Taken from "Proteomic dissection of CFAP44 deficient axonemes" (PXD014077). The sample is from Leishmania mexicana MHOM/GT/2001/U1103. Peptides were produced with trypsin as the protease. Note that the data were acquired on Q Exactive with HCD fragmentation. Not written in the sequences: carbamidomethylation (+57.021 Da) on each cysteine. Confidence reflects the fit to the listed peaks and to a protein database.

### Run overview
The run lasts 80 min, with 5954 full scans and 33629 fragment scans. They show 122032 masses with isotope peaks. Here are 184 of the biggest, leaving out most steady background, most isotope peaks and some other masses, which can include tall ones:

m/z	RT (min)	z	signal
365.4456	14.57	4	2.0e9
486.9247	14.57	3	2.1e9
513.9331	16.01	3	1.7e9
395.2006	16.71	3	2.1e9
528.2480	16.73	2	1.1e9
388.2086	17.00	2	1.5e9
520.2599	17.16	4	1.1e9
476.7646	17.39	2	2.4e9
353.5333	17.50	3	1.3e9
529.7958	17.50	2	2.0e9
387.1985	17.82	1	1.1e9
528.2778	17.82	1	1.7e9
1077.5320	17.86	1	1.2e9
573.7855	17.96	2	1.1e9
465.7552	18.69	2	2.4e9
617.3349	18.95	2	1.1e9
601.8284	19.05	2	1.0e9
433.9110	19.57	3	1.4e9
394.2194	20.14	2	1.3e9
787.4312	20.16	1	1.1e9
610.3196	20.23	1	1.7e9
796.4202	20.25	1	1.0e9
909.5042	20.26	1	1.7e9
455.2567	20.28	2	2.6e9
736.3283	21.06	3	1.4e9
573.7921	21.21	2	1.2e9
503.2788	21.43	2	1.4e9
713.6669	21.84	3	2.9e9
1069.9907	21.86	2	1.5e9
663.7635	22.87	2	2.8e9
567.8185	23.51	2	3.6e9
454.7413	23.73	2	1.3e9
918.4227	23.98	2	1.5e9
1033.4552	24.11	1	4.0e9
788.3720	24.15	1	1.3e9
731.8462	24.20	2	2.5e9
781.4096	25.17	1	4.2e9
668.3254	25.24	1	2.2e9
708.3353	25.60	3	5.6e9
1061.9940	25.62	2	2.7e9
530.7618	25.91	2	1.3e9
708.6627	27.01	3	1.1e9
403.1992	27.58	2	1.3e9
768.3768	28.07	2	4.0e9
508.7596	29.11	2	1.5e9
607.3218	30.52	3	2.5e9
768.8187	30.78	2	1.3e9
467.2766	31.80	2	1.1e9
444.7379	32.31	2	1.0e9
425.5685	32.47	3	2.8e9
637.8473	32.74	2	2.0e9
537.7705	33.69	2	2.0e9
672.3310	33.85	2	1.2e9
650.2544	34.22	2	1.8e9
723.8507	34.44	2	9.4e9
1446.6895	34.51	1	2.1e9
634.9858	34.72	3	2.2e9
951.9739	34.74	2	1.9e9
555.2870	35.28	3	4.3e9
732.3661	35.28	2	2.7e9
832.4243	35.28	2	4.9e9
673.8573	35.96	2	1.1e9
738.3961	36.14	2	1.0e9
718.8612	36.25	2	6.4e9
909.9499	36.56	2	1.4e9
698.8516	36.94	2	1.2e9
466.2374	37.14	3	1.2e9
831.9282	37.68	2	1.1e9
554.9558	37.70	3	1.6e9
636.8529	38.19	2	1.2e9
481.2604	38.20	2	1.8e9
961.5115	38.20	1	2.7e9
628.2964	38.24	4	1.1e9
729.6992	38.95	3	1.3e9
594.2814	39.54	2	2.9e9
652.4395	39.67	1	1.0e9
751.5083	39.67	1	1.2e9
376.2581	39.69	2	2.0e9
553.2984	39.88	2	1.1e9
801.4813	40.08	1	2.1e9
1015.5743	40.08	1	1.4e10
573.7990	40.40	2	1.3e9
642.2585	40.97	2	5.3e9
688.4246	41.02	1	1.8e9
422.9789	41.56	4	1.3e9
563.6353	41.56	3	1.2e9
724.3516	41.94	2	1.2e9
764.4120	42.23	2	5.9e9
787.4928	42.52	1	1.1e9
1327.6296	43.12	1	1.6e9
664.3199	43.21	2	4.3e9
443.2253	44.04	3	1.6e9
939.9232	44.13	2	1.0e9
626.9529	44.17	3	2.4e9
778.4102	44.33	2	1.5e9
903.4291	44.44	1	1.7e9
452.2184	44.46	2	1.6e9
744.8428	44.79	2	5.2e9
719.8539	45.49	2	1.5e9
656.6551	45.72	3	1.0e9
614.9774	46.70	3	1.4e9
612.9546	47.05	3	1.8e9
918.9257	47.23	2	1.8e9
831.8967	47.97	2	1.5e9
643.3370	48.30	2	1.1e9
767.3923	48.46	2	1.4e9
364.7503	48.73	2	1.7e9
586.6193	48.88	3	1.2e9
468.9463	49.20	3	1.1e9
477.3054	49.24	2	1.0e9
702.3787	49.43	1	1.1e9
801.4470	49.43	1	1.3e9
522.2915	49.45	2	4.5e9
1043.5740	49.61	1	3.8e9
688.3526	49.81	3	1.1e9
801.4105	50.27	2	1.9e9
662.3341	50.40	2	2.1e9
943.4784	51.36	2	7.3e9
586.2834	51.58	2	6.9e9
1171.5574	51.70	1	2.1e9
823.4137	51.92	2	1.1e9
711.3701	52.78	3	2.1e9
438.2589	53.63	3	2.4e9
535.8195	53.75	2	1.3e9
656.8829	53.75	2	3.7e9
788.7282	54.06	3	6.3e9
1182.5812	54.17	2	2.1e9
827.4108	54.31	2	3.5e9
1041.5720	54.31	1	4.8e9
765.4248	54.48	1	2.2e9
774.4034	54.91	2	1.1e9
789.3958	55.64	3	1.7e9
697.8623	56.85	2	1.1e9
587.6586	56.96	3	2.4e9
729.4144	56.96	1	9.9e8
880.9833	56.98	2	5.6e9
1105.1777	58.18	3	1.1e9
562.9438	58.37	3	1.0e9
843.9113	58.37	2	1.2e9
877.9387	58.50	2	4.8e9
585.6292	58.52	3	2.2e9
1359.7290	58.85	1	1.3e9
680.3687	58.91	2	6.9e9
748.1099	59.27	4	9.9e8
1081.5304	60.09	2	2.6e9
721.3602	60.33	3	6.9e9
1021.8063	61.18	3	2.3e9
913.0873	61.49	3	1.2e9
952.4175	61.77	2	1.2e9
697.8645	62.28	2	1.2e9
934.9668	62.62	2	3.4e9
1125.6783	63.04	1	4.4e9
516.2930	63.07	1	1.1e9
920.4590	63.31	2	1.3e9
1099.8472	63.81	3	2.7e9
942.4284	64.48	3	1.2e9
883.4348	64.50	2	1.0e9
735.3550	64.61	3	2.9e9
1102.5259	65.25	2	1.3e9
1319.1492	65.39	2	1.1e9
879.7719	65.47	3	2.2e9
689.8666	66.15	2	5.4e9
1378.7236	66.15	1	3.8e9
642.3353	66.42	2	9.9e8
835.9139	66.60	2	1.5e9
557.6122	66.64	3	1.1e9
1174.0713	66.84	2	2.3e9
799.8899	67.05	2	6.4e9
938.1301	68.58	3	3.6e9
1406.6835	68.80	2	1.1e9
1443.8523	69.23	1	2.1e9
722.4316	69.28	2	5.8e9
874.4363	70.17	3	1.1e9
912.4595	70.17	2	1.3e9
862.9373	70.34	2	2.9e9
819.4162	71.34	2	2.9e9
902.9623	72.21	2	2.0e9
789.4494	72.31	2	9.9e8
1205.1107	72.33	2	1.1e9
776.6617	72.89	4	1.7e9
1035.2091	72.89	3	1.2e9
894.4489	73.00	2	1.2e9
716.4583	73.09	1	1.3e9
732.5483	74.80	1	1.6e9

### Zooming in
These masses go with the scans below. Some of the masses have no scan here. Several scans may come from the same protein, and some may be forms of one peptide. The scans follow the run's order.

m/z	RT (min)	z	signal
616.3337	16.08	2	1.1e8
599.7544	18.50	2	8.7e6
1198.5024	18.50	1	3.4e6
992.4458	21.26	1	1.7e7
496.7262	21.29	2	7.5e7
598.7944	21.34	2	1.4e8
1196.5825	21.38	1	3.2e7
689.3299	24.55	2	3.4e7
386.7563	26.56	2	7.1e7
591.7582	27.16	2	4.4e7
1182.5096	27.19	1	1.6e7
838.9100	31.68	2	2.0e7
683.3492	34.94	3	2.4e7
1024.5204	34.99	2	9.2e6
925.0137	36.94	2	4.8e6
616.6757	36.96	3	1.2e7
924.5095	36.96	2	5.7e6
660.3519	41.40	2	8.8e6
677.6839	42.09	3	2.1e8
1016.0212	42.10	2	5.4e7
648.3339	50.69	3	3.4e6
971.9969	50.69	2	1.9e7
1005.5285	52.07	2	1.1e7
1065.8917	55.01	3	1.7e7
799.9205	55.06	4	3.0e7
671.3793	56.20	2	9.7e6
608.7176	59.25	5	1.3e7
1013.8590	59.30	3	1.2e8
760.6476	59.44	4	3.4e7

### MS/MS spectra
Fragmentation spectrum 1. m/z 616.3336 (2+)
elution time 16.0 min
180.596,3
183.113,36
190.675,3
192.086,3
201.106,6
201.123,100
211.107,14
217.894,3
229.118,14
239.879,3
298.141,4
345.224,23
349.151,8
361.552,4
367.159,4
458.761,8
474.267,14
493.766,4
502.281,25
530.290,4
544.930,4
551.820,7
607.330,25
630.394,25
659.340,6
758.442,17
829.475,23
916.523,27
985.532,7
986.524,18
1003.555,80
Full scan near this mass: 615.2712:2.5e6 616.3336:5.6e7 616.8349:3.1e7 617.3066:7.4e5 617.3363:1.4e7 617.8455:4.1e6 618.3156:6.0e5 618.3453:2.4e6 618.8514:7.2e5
Peak labels: no ion series assigned
Hits: none found

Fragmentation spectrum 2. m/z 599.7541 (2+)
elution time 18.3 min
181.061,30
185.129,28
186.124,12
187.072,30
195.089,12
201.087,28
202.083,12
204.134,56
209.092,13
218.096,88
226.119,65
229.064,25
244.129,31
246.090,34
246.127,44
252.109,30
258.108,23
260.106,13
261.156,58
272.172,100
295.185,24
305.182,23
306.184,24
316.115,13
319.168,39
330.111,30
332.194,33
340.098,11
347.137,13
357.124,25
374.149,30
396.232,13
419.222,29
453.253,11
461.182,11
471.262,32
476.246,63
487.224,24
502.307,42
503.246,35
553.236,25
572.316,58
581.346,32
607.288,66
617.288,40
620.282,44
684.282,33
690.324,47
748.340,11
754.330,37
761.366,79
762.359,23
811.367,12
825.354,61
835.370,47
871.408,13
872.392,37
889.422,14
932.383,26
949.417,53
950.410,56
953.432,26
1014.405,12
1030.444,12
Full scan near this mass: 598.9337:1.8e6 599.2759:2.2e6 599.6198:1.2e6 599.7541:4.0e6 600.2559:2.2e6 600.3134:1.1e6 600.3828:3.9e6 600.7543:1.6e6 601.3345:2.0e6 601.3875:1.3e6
Peak labels:
261.156  y2
332.194  y3
419.222  y4
476.246  y5
607.288  y6
754.330  y7
825.354  y8
953.432  y9
246.090  b2
374.149  b3
244.129  y2-NH3
690.324  y7-CH4SO
761.366  y8-CH4SO
889.422  y9-CH4SO
229.064  b2-NH3
357.124  b3-NH3
218.096  a2
347.137  QAM[Oxidation] internal
Hits: {"NMQAM[Oxidation]MGSANK": "98%"}
Protein: Actin (LMXM_04_1230, E9AKA4)

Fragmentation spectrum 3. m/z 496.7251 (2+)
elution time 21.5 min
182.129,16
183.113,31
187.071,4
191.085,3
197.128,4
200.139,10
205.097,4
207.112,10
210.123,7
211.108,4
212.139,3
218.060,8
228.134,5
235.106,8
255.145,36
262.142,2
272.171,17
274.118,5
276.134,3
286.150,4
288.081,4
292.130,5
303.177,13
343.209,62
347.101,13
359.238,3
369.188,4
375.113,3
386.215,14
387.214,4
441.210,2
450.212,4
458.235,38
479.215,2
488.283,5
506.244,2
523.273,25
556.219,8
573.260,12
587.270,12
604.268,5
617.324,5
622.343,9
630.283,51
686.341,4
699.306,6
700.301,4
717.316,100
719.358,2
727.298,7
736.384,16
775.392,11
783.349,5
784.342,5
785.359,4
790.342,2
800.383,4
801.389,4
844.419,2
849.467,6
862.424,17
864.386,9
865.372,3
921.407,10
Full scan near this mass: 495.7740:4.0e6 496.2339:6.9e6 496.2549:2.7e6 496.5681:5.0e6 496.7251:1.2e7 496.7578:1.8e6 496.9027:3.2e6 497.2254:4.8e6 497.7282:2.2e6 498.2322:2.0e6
Peak labels:
272.171  y2
343.209  y3
458.235  y4
573.260  y5
630.283  y6
717.316  y7
864.386  y8
921.407  y9
276.134  b3
255.145  y2-NH3
441.210  y4-NH3
699.306  y7-H2O
187.071  DA internal
205.097  GF internal
207.112  FS-CO internal
235.106  FS internal
274.118  GFS-H2O internal
288.081  GDD internal
292.130  GFS internal
375.113  SGDD internal
Hits: {"AGFSGDDAPR": "99%"}
Protein: Actin (LMXM_04_1230, E9AKA4)
Probably mixed in: MSGTEEALR/2 at m/z 497.24, with y3 359.238, y4 488.283, y5 617.324, y7 775.392, y8 862.424

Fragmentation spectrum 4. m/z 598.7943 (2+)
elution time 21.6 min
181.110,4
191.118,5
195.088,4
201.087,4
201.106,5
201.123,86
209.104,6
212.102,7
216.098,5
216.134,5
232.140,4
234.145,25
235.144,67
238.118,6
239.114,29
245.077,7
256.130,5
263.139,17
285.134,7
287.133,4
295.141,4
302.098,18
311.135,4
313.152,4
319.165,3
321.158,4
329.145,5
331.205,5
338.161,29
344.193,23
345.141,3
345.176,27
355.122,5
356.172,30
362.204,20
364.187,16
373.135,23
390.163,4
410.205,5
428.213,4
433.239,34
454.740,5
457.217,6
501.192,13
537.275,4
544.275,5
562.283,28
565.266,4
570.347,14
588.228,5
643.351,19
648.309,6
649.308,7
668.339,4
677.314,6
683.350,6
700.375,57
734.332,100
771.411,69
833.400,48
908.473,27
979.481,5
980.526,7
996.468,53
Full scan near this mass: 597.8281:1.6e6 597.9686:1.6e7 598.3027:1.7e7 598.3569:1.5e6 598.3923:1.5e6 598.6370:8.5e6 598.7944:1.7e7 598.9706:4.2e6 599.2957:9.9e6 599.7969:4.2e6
Peak labels:
234.145  y2
362.204  y3
433.239  y4
562.283  y5
677.314  y6
734.332  y7
833.400  y8
996.468  y9
201.123  b2
364.187  b3
216.134  y2-H2O
344.193  y3-H2O
345.176  y3-NH3
544.275  y5-H2O
201.087  EA internal
216.098  QS internal
235.144  VY-CO internal
245.077  DE internal
263.139  VY internal
287.133  AQS internal
302.098  GDE internal
311.135  EAQ-H2O internal
329.145  EAQ internal
373.135  GDEA internal
Hits: {"TVYVGDEAQSK": "99%"}
Protein: Actin (LMXM_04_1230, E9AKA4)

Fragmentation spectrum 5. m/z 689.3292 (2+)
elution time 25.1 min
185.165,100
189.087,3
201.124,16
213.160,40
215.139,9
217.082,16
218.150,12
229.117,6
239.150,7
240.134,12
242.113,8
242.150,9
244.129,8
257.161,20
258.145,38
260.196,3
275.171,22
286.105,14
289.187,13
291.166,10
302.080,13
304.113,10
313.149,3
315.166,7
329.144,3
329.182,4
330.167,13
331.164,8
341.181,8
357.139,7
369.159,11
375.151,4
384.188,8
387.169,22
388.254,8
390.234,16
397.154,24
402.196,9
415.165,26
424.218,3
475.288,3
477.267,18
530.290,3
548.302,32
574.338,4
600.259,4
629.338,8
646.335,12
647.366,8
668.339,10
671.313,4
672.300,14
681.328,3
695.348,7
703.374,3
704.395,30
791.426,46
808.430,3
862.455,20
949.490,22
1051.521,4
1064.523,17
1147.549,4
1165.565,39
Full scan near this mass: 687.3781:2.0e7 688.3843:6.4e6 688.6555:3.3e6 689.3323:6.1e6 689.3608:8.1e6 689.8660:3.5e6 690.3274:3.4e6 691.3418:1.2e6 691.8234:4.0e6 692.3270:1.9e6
Peak labels: no ion series assigned
Hits: unassigned
A peptide near this m/z would explain some peaks: VITDSASGVASTAAK/2 at m/z 689.37, with b2 213.160, y2 218.150, y3 289.187, y4 390.234, y5 477.267, y6 548.302, y8 704.395, y9 791.426, y11 949.490, y12 1064.523, y13 1165.565

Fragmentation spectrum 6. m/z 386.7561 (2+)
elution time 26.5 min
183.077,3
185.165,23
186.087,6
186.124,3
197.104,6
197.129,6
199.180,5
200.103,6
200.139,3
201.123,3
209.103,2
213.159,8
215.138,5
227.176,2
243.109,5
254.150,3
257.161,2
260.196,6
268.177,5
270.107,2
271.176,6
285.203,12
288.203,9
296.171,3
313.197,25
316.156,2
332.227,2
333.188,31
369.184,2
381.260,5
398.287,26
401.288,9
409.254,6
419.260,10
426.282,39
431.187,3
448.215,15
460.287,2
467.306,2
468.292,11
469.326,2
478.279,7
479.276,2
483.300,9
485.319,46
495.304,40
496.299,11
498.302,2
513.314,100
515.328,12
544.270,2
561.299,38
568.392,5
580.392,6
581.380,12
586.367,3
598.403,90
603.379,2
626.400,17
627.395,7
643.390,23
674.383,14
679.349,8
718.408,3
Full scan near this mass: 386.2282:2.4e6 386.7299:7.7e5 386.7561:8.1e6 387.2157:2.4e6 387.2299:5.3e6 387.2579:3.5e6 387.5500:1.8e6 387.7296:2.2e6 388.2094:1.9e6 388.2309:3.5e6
Peak labels:
260.196  y2
313.197  b3
426.282  b4
513.314  b5
257.161  b5(2+)
626.400  b6
197.104  b2-NH3
296.171  b3-NH3
409.254  b4-NH3
495.304  b5-H2O
285.203  a3
398.287  a4
485.319  a5
598.403  a6
185.165  VL-CO internal
201.123  LS internal
213.159  VL internal
Hits: {"RGVLSLK": "70%", "anything else": "30%"}
Protein: Actin (LMXM_04_1230, E9AKA4), if the peptide is right
Probably mixed in: GAGANILR/2 at m/z 386.23, with b3 186.087, y2 288.203, y3 401.288, y4 515.328, y5 586.367, y6 643.390

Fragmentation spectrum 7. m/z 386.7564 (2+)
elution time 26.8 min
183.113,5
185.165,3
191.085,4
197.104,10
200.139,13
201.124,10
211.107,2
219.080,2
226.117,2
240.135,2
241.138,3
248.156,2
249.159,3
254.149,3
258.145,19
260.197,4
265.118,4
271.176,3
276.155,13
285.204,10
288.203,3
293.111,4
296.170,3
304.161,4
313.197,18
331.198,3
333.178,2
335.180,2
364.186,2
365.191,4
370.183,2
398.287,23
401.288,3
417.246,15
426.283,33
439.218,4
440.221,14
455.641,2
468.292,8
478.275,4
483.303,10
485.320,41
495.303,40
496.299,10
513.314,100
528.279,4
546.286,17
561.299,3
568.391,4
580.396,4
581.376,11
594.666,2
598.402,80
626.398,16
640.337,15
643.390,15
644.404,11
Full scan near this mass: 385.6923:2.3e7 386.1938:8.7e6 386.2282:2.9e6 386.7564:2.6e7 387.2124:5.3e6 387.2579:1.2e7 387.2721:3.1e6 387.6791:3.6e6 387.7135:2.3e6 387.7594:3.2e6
Peak labels:
260.197  y2
313.197  b3
426.283  b4
513.314  b5
626.398  b6
197.104  b2-NH3
296.170  b3-NH3
495.303  b5-H2O
248.156  b5-H2O(2+)
285.204  a3
398.287  a4
485.320  a5
598.402  a6
183.113  LS-H2O internal
201.124  LS internal
Hits: {"RGVLSLK": "70%", "anything else": "30%"}
Protein: Actin (LMXM_04_1230, E9AKA4), if the peptide is right

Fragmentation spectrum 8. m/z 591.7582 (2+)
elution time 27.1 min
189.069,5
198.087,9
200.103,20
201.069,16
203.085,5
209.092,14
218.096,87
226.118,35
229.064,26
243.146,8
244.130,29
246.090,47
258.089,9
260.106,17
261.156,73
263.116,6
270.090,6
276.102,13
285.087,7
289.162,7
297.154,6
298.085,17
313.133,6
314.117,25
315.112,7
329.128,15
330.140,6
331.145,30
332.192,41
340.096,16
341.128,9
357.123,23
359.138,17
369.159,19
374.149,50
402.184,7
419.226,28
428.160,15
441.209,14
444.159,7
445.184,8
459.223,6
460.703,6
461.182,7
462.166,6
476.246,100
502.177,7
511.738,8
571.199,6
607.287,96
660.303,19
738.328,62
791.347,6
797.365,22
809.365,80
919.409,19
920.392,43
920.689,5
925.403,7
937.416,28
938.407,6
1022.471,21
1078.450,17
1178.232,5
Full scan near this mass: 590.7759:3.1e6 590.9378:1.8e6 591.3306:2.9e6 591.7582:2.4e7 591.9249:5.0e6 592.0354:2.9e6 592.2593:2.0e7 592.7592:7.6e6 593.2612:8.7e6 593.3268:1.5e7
Relative to scan 2, this peptide measures about 15.99 Da lighter. The peaks in common include scan 2's b2, b3, y2, y3, y4, y5 and y6. Shifted by that mass: scan 2's y7 to 738.328, y8 to 809.365.
Peak labels:
261.156  y2
332.192  y3
419.226  y4
476.246  y5
607.287  y6
738.328  y7
809.365  y8
937.416  y9
246.090  b2
374.149  b3
445.184  b4
243.146  y2-H2O
244.130  y2-NH3
459.223  y5-NH3
791.347  y8-H2O
919.409  y9-H2O
920.392  y9-NH3
460.703  y9-NH3(2+)
229.064  b2-NH3
357.123  b3-NH3
428.160  b4-NH3
218.096  a2
189.069  MG internal
200.103  QA internal
203.085  AM internal
258.089  MGS-H2O internal
260.106  MQ internal
276.102  MGS internal
330.140  GSAN internal
331.145  MQA internal
Hits: {"NMQAMMGSANK": "99%"}
Protein: Actin (LMXM_04_1230, E9AKA4)

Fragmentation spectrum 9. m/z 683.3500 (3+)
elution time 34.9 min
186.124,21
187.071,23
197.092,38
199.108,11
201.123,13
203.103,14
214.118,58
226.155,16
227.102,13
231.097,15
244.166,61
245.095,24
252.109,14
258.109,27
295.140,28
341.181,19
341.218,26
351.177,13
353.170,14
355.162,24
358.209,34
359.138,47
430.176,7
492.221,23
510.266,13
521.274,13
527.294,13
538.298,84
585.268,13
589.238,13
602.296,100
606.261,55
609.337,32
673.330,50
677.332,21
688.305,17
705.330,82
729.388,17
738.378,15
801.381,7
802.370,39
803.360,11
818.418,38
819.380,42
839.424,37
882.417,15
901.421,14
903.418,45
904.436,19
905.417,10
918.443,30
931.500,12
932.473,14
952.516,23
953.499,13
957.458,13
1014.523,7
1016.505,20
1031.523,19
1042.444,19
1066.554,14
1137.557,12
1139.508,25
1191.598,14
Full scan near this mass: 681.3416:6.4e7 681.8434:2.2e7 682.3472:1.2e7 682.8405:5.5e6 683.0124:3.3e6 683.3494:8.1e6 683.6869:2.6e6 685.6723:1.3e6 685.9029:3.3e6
Peak labels:
244.166  y2
358.209  y3
602.296  y5
673.330  y6
802.370  y7
903.418  y8
1016.505  y9
214.118  b2
705.330  b6
353.170  b6(2+)
819.380  b7
918.443  b8
1031.523  b9
226.155  y2-H2O
341.181  y3-NH3
538.298  y5-CH4SO
585.268  y5-NH3
609.337  y6-CH4SO
738.378  y7-CH4SO
839.424  y8-CH4SO
197.092  b2-NH3
688.305  b6-NH3
901.421  b8-NH3
186.124  a2
677.332  p-NH3(3+)
199.108  PE-CO internal
203.103  TE-CO internal
227.102  PE internal
231.097  TE internal
245.095  PM[Oxidation] internal
252.109  HN internal
258.109  EQ internal
351.177  HNV internal
355.162  PEQ internal
359.138  PM[Oxidation]N internal
430.176  APM[Oxidation]N internal
492.221  PEQH internal
606.261  PEQHN internal
Hits: {"VNPEQHNVLLTEAPM[Oxidation]NPK as its M+1 isotope": "98%"}
Protein: Actin (LMXM_04_1230, E9AKA4)

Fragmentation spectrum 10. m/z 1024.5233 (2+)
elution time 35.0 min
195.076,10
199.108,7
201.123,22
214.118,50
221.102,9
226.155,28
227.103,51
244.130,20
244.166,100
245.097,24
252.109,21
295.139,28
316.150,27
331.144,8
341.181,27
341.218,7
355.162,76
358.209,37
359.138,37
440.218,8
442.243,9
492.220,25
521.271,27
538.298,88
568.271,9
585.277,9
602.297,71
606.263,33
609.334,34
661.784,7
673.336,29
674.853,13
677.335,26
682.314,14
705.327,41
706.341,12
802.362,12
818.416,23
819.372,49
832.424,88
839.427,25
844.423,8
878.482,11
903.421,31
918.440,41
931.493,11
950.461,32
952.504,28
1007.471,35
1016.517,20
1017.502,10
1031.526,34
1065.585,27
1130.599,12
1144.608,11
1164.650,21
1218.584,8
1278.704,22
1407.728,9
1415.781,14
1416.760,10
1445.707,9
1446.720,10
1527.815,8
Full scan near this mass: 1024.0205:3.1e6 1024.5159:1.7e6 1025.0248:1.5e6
Peak labels:
244.166  y2
358.209  y3
602.297  y5
673.336  y6
903.421  y8
1016.517  y9
214.118  b2
440.218  b4
568.271  b5
705.327  b6
819.372  b7
918.440  b8
1031.526  b9
1144.608  b10
226.155  y2-H2O
341.181  y3-NH3
538.298  y5-CH4SO
585.277  y5-NH3
609.334  y6-CH4SO
839.427  y8-CH4SO
952.504  y9-CH4SO
1065.585  y10-CH4SO
1278.704  y12-CH4SO
677.335  a6
355.162  PEQ internal
359.138  PM[Oxidation]N internal
492.220  PEQH internal
606.263  PEQHN internal
Hits: {"VNPEQHNVLLTEAPM[Oxidation]NPK as its M+1 isotope": "99%"}
Protein: Actin (LMXM_04_1230, E9AKA4)

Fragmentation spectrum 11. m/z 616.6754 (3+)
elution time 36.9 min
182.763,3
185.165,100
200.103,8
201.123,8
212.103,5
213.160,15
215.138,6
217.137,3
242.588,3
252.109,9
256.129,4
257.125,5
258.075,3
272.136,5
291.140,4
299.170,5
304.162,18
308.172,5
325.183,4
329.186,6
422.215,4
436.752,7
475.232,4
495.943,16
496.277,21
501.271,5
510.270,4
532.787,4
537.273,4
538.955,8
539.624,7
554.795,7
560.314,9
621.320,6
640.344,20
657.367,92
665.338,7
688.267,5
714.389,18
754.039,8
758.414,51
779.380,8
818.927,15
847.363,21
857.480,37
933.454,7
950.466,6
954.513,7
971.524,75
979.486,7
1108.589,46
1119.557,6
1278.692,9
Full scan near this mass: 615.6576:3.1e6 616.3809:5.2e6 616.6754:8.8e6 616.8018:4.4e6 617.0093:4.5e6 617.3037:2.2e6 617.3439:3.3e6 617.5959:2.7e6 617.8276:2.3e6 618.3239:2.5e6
Peak labels:
560.314  y5
657.367  y6
329.186  y6(2+)
758.414  y7
857.480  y8
971.524  y9
1108.589  y10
554.795  y10(2+)
1278.692  y12
213.160  b2
272.136  y2-NH3
640.344  y6-NH3
185.165  a2
200.103  AQ internal
201.123  VT internal
215.138  TL internal
252.109  HN internal
256.129  TPG internal
257.125  AQG internal
299.170  QGL internal
308.172  GLH internal
422.215  GLHN internal
Hits: {"VIGTAQGLHNVTPGTLNR": "90%"}
Protein: Dynein heavy chain linker domain-containing protein (LMXM_07_0480, E9AL60)

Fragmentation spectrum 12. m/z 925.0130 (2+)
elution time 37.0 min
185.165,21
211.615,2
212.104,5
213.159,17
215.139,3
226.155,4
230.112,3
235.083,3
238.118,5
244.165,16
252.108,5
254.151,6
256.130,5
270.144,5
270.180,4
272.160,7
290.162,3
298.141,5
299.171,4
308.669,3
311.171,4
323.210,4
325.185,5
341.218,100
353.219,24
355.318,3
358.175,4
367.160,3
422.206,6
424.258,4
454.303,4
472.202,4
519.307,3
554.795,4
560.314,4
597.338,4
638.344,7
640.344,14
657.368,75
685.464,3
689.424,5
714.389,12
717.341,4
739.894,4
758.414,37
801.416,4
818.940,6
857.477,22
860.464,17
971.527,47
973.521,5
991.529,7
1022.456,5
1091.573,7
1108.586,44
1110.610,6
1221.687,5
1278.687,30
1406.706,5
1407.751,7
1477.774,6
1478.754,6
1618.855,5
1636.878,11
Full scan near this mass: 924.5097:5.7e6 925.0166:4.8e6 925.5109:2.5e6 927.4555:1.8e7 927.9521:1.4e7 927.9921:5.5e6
Peak labels:
560.314  y5
657.368  y6
758.414  y7
857.477  y8
971.527  y9
1108.586  y10
554.795  y10(2+)
1278.687  y12
1477.774  y14
213.159  b2
270.180  b3
991.529  b10
640.344  y6-NH3
1091.573  y10-NH3
353.219  b4-H2O
424.258  b5-H2O
860.464  b9-NH3
973.521  b10-H2O
185.165  a2
212.104  GTA-H2O internal
215.139  TL internal
230.112  GTA internal
238.118  TPG-H2O internal
252.108  HN internal
254.151  IGT-H2O internal
256.130  TPG internal
272.160  IGT internal
299.171  QGL internal
Hits: {"VIGTAQGLHNVTPGTLNR as its M+1 isotope": "98%"}
Protein: Dynein heavy chain linker domain-containing protein (LMXM_07_0480, E9AL60)

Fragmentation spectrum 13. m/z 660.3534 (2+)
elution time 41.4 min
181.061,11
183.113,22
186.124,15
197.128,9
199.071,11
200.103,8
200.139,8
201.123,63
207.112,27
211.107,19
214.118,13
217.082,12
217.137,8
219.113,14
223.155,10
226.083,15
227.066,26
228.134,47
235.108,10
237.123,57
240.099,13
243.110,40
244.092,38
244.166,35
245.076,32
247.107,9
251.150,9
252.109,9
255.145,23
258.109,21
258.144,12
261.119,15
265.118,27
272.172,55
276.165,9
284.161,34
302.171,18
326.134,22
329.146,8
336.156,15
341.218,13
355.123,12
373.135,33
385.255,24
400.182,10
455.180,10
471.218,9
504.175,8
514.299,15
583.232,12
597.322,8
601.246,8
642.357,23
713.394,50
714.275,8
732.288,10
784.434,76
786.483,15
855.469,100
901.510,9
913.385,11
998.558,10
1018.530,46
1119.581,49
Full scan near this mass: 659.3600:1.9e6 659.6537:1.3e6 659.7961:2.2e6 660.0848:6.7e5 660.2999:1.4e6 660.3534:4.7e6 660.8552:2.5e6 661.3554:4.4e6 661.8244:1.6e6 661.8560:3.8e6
Peak labels:
272.172  y2
385.255  y3
514.299  y4
642.357  y5
713.394  y6
784.434  y7
855.469  y8
1018.530  y9
1119.581  y10
201.123  b2
302.171  b3
255.145  y2-NH3
183.113  b2-H2O
284.161  b3-H2O
200.103  AQ internal
207.112  YA-CO internal
214.118  AAA internal
235.108  YA internal
237.123  TY-CO internal
240.099  QE-H2O internal
247.107  TY-H2O internal
258.109  QE internal
265.118  TY internal
329.146  AQE internal
336.156  TYA internal
400.182  AAQE internal
Hits: {"SITYAAAQEIPR": "99%"}
Protein: Dynein heavy chain linker domain-containing protein (LMXM_07_0480, E9AL60)

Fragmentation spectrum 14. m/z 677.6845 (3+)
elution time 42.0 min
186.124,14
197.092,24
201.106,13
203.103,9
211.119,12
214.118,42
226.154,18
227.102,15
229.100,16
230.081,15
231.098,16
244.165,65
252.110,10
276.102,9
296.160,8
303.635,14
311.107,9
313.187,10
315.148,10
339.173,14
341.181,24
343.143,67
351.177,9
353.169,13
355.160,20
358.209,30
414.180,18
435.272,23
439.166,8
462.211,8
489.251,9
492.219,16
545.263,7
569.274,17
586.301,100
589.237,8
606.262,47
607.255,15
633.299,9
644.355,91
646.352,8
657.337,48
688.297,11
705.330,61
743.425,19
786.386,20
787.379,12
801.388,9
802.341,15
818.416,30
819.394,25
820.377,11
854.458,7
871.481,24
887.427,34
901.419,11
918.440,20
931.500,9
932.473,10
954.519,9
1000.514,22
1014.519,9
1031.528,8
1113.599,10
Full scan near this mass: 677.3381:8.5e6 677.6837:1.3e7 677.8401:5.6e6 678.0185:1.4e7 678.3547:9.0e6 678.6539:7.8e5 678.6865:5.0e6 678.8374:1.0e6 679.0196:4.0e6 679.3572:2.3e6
Peak labels:
244.165  y2
358.209  y3
489.251  y4
586.301  y5
657.337  y6
786.386  y7
887.427  y8
1000.514  y9
1113.599  y10
214.118  b2
705.330  b6
353.169  b6(2+)
918.440  b8
1031.528  b9
226.154  y2-H2O
341.181  y3-NH3
569.274  y5-NH3
197.092  b2-NH3
802.341  b7-NH3
901.419  b8-NH3
186.124  a2
201.106  PM-CO internal
203.103  TE-CO internal
227.102  PE internal
229.100  PM internal
231.098  TE internal
252.110  HN internal
343.143  PMN internal
351.177  HNV internal
355.160  PEQ internal
414.180  APMN internal
492.219  PEQH internal
606.262  PEQHN internal
Hits: {"VNPEQHNVLLTEAPMNPK": "99%"}
Protein: Actin (LMXM_04_1230, E9AKA4)

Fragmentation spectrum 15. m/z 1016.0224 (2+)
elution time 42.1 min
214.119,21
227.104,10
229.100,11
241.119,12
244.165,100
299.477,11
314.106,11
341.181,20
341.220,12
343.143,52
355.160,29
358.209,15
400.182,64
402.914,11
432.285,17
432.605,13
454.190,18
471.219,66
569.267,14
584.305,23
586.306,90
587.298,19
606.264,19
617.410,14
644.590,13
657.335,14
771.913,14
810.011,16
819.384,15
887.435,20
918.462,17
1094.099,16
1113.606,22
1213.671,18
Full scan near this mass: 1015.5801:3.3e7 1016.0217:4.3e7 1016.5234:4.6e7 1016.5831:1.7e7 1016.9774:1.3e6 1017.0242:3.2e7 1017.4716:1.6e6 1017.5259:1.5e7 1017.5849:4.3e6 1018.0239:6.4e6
Same neutral mass as scan 14, in a different charge state and at about the same time. The peaks in common include scan 14's b2, y2, y3, y5, y6, y8 and y10.
Peak labels:
244.165  y2
358.209  y3
586.306  y5
657.335  y6
887.435  y8
1113.606  y10
214.119  b2
819.384  b7
918.462  b8
771.913  b14(2+)
341.181  y3-NH3
569.267  y5-NH3
227.104  PE internal
229.100  PM internal
343.143  PMN internal
606.264  PEQHN internal
Hits: {"VNPEQHNVLLTEAPMNPK": "99%"}
Protein: Actin (LMXM_04_1230, E9AKA4)

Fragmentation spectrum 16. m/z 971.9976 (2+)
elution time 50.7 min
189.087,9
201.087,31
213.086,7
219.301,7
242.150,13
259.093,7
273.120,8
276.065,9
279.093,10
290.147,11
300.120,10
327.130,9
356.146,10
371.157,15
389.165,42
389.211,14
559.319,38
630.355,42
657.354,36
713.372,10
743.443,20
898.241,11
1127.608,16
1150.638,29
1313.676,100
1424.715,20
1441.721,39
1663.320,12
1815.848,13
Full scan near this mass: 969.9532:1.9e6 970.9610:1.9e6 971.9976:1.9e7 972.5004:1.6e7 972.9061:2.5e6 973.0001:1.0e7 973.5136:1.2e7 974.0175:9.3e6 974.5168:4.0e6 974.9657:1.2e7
Peak labels:
290.147  y2
389.211  y3
559.319  y5
630.355  y6
743.443  y7
1127.608  y10
1313.676  y12
657.354  y12(2+)
1441.721  y13
189.087  b2
389.165  b4
273.120  y2-NH3
1424.715  y13-NH3
300.120  b3-H2O
371.157  b4-H2O
201.087  EA internal
242.150  LQ internal
Hits: {"STEALQGEQQQLAGIVDR": "99%"}
Protein: Dynein heavy chain linker domain-containing protein (LMXM_07_0480, E9AL60)

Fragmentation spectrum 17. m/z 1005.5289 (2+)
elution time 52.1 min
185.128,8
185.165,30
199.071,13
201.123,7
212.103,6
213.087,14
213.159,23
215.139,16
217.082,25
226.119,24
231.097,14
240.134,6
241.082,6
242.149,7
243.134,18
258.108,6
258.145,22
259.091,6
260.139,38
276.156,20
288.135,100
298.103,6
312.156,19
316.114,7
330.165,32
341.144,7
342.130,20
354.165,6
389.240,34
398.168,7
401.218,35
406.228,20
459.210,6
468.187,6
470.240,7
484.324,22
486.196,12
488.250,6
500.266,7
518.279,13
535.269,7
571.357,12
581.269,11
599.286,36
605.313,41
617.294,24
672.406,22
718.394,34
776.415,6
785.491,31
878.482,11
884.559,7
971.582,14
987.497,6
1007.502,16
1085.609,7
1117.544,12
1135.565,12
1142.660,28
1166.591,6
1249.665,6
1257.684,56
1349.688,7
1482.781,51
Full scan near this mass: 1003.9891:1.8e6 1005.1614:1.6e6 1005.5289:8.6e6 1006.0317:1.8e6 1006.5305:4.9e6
Peak labels:
484.324  y4
571.357  y5
672.406  y6
785.491  y7
884.559  y8
971.582  y9
1142.660  y11
1257.684  y12
1482.781  y14
213.159  b2
185.165  a2
298.103  EGE-H2O internal
316.114  EGE internal
341.144  PQN[Deamidated] internal
398.168  PQN[Deamidated]G internal
Hits: {"VLEGEPQN[Deamidated]GNSVITSPLVR": "90%"}
Protein: Dynein heavy chain linker domain-containing protein (LMXM_07_0480, E9AL60)

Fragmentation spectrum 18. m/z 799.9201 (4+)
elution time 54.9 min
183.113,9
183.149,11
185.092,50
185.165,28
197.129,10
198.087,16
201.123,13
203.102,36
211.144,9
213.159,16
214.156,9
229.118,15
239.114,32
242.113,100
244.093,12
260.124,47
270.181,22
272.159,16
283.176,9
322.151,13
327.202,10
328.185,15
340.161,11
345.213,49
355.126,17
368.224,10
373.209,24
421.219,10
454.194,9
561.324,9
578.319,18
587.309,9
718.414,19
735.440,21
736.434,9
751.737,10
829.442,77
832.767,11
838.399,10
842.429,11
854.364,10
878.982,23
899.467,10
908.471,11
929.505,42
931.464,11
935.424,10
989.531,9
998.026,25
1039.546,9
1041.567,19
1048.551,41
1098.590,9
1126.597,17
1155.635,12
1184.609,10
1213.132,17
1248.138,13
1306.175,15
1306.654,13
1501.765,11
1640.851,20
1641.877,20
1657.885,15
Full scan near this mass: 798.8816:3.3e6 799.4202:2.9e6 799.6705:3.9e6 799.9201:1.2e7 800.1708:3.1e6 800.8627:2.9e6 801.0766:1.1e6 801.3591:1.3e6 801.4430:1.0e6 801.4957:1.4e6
Peak labels:
735.440  y6
368.224  y6(2+)
1155.635  y10
578.319  y10(2+)
1657.885  y14
829.442  y14(2+)
878.982  y15(2+)
929.505  y16(2+)
998.026  y17(2+)
1048.551  y18(2+)
1126.597  y20(2+)
1248.138  y23(2+)
908.471  y25(3+)
203.102  b2
260.124  b3
373.209  b4
718.414  y6-NH3
1640.851  y14-NH3
989.531  y17-NH3(2+)
1039.546  y18-H2O(2+)
185.092  b2-H2O
242.113  b3-H2O
1501.765  b29-H2O(2+)
345.213  a4
183.113  VT-H2O internal
183.149  PI-CO internal
185.165  IV-CO internal
197.129  VP internal
201.123  VT internal
211.144  PI internal
213.159  IV internal
229.118  LD internal
239.114  TH internal
244.093  DAG internal
270.181  GIV internal
272.159  TGI internal
322.151  THT-H2O internal
328.185  VLD internal
340.161  THT internal
561.324  PHAVR internal
Hits: {"TTGIVLDAGDGVTHTVPIYEGYSLPHAVRR as its M+2 isotope": "90%"}
Protein: Actin (LMXM_04_1230, E9AKA4)

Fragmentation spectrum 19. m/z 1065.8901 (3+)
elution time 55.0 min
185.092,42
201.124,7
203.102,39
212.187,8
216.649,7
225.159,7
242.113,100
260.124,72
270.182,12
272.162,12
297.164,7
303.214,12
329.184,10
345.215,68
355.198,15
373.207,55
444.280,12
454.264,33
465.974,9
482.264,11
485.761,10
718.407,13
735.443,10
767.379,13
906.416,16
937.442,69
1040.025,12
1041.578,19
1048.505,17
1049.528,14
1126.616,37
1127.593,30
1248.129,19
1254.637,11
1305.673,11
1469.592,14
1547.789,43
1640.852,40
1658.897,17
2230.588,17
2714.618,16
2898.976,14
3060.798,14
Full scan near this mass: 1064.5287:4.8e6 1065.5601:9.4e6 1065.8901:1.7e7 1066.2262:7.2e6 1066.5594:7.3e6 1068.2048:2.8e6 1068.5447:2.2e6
Peak labels:
735.443  y6
1126.616  y20(2+)
1248.129  y23(2+)
1305.673  y24(2+)
203.102  b2
260.124  b3
373.207  b4
718.407  y6-NH3
1640.852  y14-NH3
185.092  b2-H2O
242.113  b3-H2O
355.198  b4-H2O
454.264  b5-H2O
1040.025  b21-H2O(2+)
345.215  a4
201.124  VT internal
270.182  GIV internal
272.162  TGI internal
Hits: {"TTGIVLDAGDGVTHTVPIYEGYSLPHAVRR as its M+1 isotope": "60%", "anything else": "40%"}
Protein: Actin (LMXM_04_1230, E9AKA4), if the peptide is right

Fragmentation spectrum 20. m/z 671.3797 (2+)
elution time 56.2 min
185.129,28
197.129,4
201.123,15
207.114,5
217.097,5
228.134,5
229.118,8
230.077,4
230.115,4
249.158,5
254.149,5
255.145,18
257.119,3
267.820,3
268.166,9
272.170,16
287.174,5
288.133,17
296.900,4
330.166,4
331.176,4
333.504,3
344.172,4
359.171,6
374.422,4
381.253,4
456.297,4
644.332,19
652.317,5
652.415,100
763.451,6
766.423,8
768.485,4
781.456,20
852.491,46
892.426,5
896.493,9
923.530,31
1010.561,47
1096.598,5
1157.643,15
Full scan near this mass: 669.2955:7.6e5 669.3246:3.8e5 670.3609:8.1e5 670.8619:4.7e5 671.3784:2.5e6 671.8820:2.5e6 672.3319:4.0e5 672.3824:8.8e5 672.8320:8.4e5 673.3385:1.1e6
Peak labels:
272.170  y2
456.297  y4
652.415  y6
781.456  y7
852.491  y8
923.530  y9
1010.561  y10
1157.643  y11
185.129  b2
255.145  y2-NH3
763.451  y7-H2O
197.129  PV internal
230.115  SAA internal
268.166  PVA internal
Hits: {"LAFSAAEPVALPR": "99%"}
Protein: Dynein heavy chain linker domain-containing protein (LMXM_07_0480, E9AL60)

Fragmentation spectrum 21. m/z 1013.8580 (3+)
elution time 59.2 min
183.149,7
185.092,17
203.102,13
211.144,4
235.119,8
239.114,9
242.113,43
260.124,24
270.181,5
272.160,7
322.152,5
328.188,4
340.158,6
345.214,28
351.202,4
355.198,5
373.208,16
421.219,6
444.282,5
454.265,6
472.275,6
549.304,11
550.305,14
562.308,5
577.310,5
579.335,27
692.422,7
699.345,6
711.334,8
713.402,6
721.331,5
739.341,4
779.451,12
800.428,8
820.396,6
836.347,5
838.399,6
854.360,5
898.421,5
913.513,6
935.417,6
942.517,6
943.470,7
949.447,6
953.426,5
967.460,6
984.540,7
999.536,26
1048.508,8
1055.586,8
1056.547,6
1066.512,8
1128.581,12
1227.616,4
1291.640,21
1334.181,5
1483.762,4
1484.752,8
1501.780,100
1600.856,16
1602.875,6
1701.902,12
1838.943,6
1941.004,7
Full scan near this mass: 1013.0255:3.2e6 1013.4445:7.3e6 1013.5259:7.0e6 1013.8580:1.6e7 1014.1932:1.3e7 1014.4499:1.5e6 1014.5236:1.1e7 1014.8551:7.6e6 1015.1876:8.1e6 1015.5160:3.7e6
Peak labels:
579.335  y5
692.422  y6
779.451  y7
942.517  y8
999.536  y9
1128.581  y10
1291.640  y11
1501.780  y13
1600.856  y14
1701.902  y15
1838.943  y16
1227.616  y23(2+)
203.102  b2
260.124  b3
373.208  b4
472.275  b5
943.470  b10
562.308  y5-NH3
1483.762  y13-H2O
1484.752  y13-NH3
185.092  b2-H2O
242.113  b3-H2O
355.198  b4-H2O
454.265  b5-H2O
345.214  a4
444.282  a5
183.149  PI-CO internal
211.144  PI internal
235.119  PH internal
239.114  TH internal
270.181  GIV internal
272.160  TGI internal
322.152  THT-H2O internal
328.188  VLD internal
340.158  THT internal
Hits: {"TTGIVLDAGDGVTHTVPIYEGYSLPHAVR as its M+1 isotope": "99%"}
Protein: Actin (LMXM_04_1230, E9AKA4)

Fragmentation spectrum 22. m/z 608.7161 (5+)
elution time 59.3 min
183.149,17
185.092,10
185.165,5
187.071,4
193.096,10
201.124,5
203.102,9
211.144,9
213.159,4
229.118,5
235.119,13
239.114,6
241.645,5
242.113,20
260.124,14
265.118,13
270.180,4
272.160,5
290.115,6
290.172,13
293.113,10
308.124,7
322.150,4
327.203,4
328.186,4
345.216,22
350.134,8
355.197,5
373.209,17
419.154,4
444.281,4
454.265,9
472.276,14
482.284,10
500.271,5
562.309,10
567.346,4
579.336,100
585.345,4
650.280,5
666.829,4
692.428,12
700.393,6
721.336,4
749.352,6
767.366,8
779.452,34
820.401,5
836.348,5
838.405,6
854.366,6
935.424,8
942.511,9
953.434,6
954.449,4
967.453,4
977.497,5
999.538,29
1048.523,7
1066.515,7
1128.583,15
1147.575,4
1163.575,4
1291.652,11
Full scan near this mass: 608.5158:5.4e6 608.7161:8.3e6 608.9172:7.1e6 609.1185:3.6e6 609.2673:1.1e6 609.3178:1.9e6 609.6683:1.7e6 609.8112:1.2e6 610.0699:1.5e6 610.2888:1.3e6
Peak labels:
482.284  y4
241.645  y4(2+)
579.336  y5
290.172  y5(2+)
692.428  y6
779.452  y7
942.511  y8
999.538  y9
500.271  y9(2+)
1128.583  y10
1291.652  y11
203.102  b2
260.124  b3
373.209  b4
472.276  b5
700.393  b7
562.309  y5-NH3
185.092  b2-H2O
242.113  b3-H2O
355.197  b4-H2O
454.265  b5-H2O
567.346  b6-H2O
345.216  a4
444.281  a5
183.149  PI-CO internal
185.165  IV-CO internal
187.071  DA internal
201.124  VT internal
211.144  PI internal
213.159  IV internal
229.118  LD internal
235.119  PH internal
239.114  TH internal
265.118  YE-CO internal
270.180  GIV internal
272.160  TGI internal
290.115  GYS-H2O internal
293.113  YE internal
308.124  GYS internal
328.186  VLD internal
350.134  YEG internal
Hits: {"TTGIVLDAGDGVTHTVPIYEGYSLPHAVR as its M+1 isotope": "90%"}
Protein: Actin (LMXM_04_1230, E9AKA4)

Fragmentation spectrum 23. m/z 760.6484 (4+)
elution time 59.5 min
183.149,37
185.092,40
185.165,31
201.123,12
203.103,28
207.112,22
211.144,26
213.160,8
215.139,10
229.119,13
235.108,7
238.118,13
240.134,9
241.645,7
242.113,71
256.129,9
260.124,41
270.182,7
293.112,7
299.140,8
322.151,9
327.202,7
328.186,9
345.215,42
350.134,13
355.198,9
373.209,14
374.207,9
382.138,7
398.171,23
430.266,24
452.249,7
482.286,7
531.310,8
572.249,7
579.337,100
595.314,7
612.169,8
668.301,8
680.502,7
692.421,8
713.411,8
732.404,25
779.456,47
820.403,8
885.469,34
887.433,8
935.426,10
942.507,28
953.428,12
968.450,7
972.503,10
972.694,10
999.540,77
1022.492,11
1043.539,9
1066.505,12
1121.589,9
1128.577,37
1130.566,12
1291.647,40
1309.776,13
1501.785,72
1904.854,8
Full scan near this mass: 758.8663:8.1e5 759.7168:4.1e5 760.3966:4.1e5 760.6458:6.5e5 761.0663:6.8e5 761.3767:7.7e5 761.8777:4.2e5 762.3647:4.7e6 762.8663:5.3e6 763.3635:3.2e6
Peak labels:
482.286  y4
241.645  y4(2+)
579.337  y5
692.421  y6
779.456  y7
942.507  y8
999.540  y9
1128.577  y10
1291.647  y11
1501.785  y13
203.103  b2
260.124  b3
373.209  b4
1130.566  b22(2+)
185.092  b2-H2O
242.113  b3-H2O
355.198  b4-H2O
345.215  a4
183.149  PI-CO internal
185.165  IV-CO internal
201.123  VT internal
211.144  PI internal
213.160  IV internal
229.119  LD internal
270.182  GIV internal
293.112  YE internal
328.186  VLD internal
350.134  YEG internal
374.207  PIY internal
Hits: {"TTGIVLDAGDGVTHTVPIYEGYSLPHAVR as its M+1 isotope": "90%"}
Protein: Actin (LMXM_04_1230, E9AKA4)

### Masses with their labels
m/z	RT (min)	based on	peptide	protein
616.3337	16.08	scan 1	not assigned	-
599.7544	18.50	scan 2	NMQAM[Oxidation]MGSANK	Actin (E9AKA4)
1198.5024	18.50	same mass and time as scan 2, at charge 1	NMQAM[Oxidation]MGSANK	Actin (E9AKA4)
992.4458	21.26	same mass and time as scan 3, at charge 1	AGFSGDDAPR	Actin (E9AKA4)
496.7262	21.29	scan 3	AGFSGDDAPR	Actin (E9AKA4)
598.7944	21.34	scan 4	TVYVGDEAQSK	Actin (E9AKA4)
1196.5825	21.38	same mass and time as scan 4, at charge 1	TVYVGDEAQSK	Actin (E9AKA4)
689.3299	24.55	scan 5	not assigned	-
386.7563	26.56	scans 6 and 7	RGVLSLK (uncertain)	Actin (E9AKA4), if the peptide is right
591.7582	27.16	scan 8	NMQAMMGSANK	Actin (E9AKA4)
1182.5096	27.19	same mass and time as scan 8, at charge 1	NMQAMMGSANK	Actin (E9AKA4)
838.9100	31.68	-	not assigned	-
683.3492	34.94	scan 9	VNPEQHNVLLTEAPM[Oxidation]NPK as its M+1 isotope	Actin (E9AKA4)
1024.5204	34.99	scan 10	VNPEQHNVLLTEAPM[Oxidation]NPK as its M+1 isotope	Actin (E9AKA4)
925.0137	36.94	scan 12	VIGTAQGLHNVTPGTLNR as its M+1 isotope	Dynein heavy chain linker domain-containing protein (E9AL60)
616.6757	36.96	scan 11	VIGTAQGLHNVTPGTLNR	Dynein heavy chain linker domain-containing protein (E9AL60)
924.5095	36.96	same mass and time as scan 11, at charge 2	VIGTAQGLHNVTPGTLNR	Dynein heavy chain linker domain-containing protein (E9AL60)
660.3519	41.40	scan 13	SITYAAAQEIPR	Dynein heavy chain linker domain-containing protein (E9AL60)
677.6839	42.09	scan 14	VNPEQHNVLLTEAPMNPK	Actin (E9AKA4)
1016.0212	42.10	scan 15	VNPEQHNVLLTEAPMNPK	Actin (E9AKA4)
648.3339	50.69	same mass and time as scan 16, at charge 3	STEALQGEQQQLAGIVDR	Dynein heavy chain linker domain-containing protein (E9AL60)
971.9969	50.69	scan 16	STEALQGEQQQLAGIVDR	Dynein heavy chain linker domain-containing protein (E9AL60)
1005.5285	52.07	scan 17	VLEGEPQN[Deamidated]GNSVITSPLVR	Dynein heavy chain linker domain-containing protein (E9AL60)
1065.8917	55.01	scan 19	TTGIVLDAGDGVTHTVPIYEGYSLPHAVRR as its M+1 isotope (uncertain)	Actin (E9AKA4), if the peptide is right
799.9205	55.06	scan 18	TTGIVLDAGDGVTHTVPIYEGYSLPHAVRR as its M+2 isotope	Actin (E9AKA4)
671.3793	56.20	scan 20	LAFSAAEPVALPR	Dynein heavy chain linker domain-containing protein (E9AL60)
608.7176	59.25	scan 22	TTGIVLDAGDGVTHTVPIYEGYSLPHAVR as its M+1 isotope	Actin (E9AKA4)
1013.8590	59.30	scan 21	TTGIVLDAGDGVTHTVPIYEGYSLPHAVR as its M+1 isotope	Actin (E9AKA4)
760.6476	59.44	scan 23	TTGIVLDAGDGVTHTVPIYEGYSLPHAVR as its M+1 isotope	Actin (E9AKA4)

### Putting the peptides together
- Scans 2, 3, 4, 8, 9, 10, 14, 15, 18, 21, 22 and 23: 6 peptides of Actin (LMXM_04_1230, E9AKA4). These scans cover residues 4-13, 25-46, 81-98 and 133-162 of its 360 residues. Scans 6, 7 and 19 may belong here too.
- Scans 11, 12, 13, 16, 17 and 20: 5 peptides of Dynein heavy chain linker domain-containing protein (LMXM_07_0480, E9AL60). These scans cover residues 256-267, 1474-1486, 1745-1781 and 3068-3085 of its 4873 residues.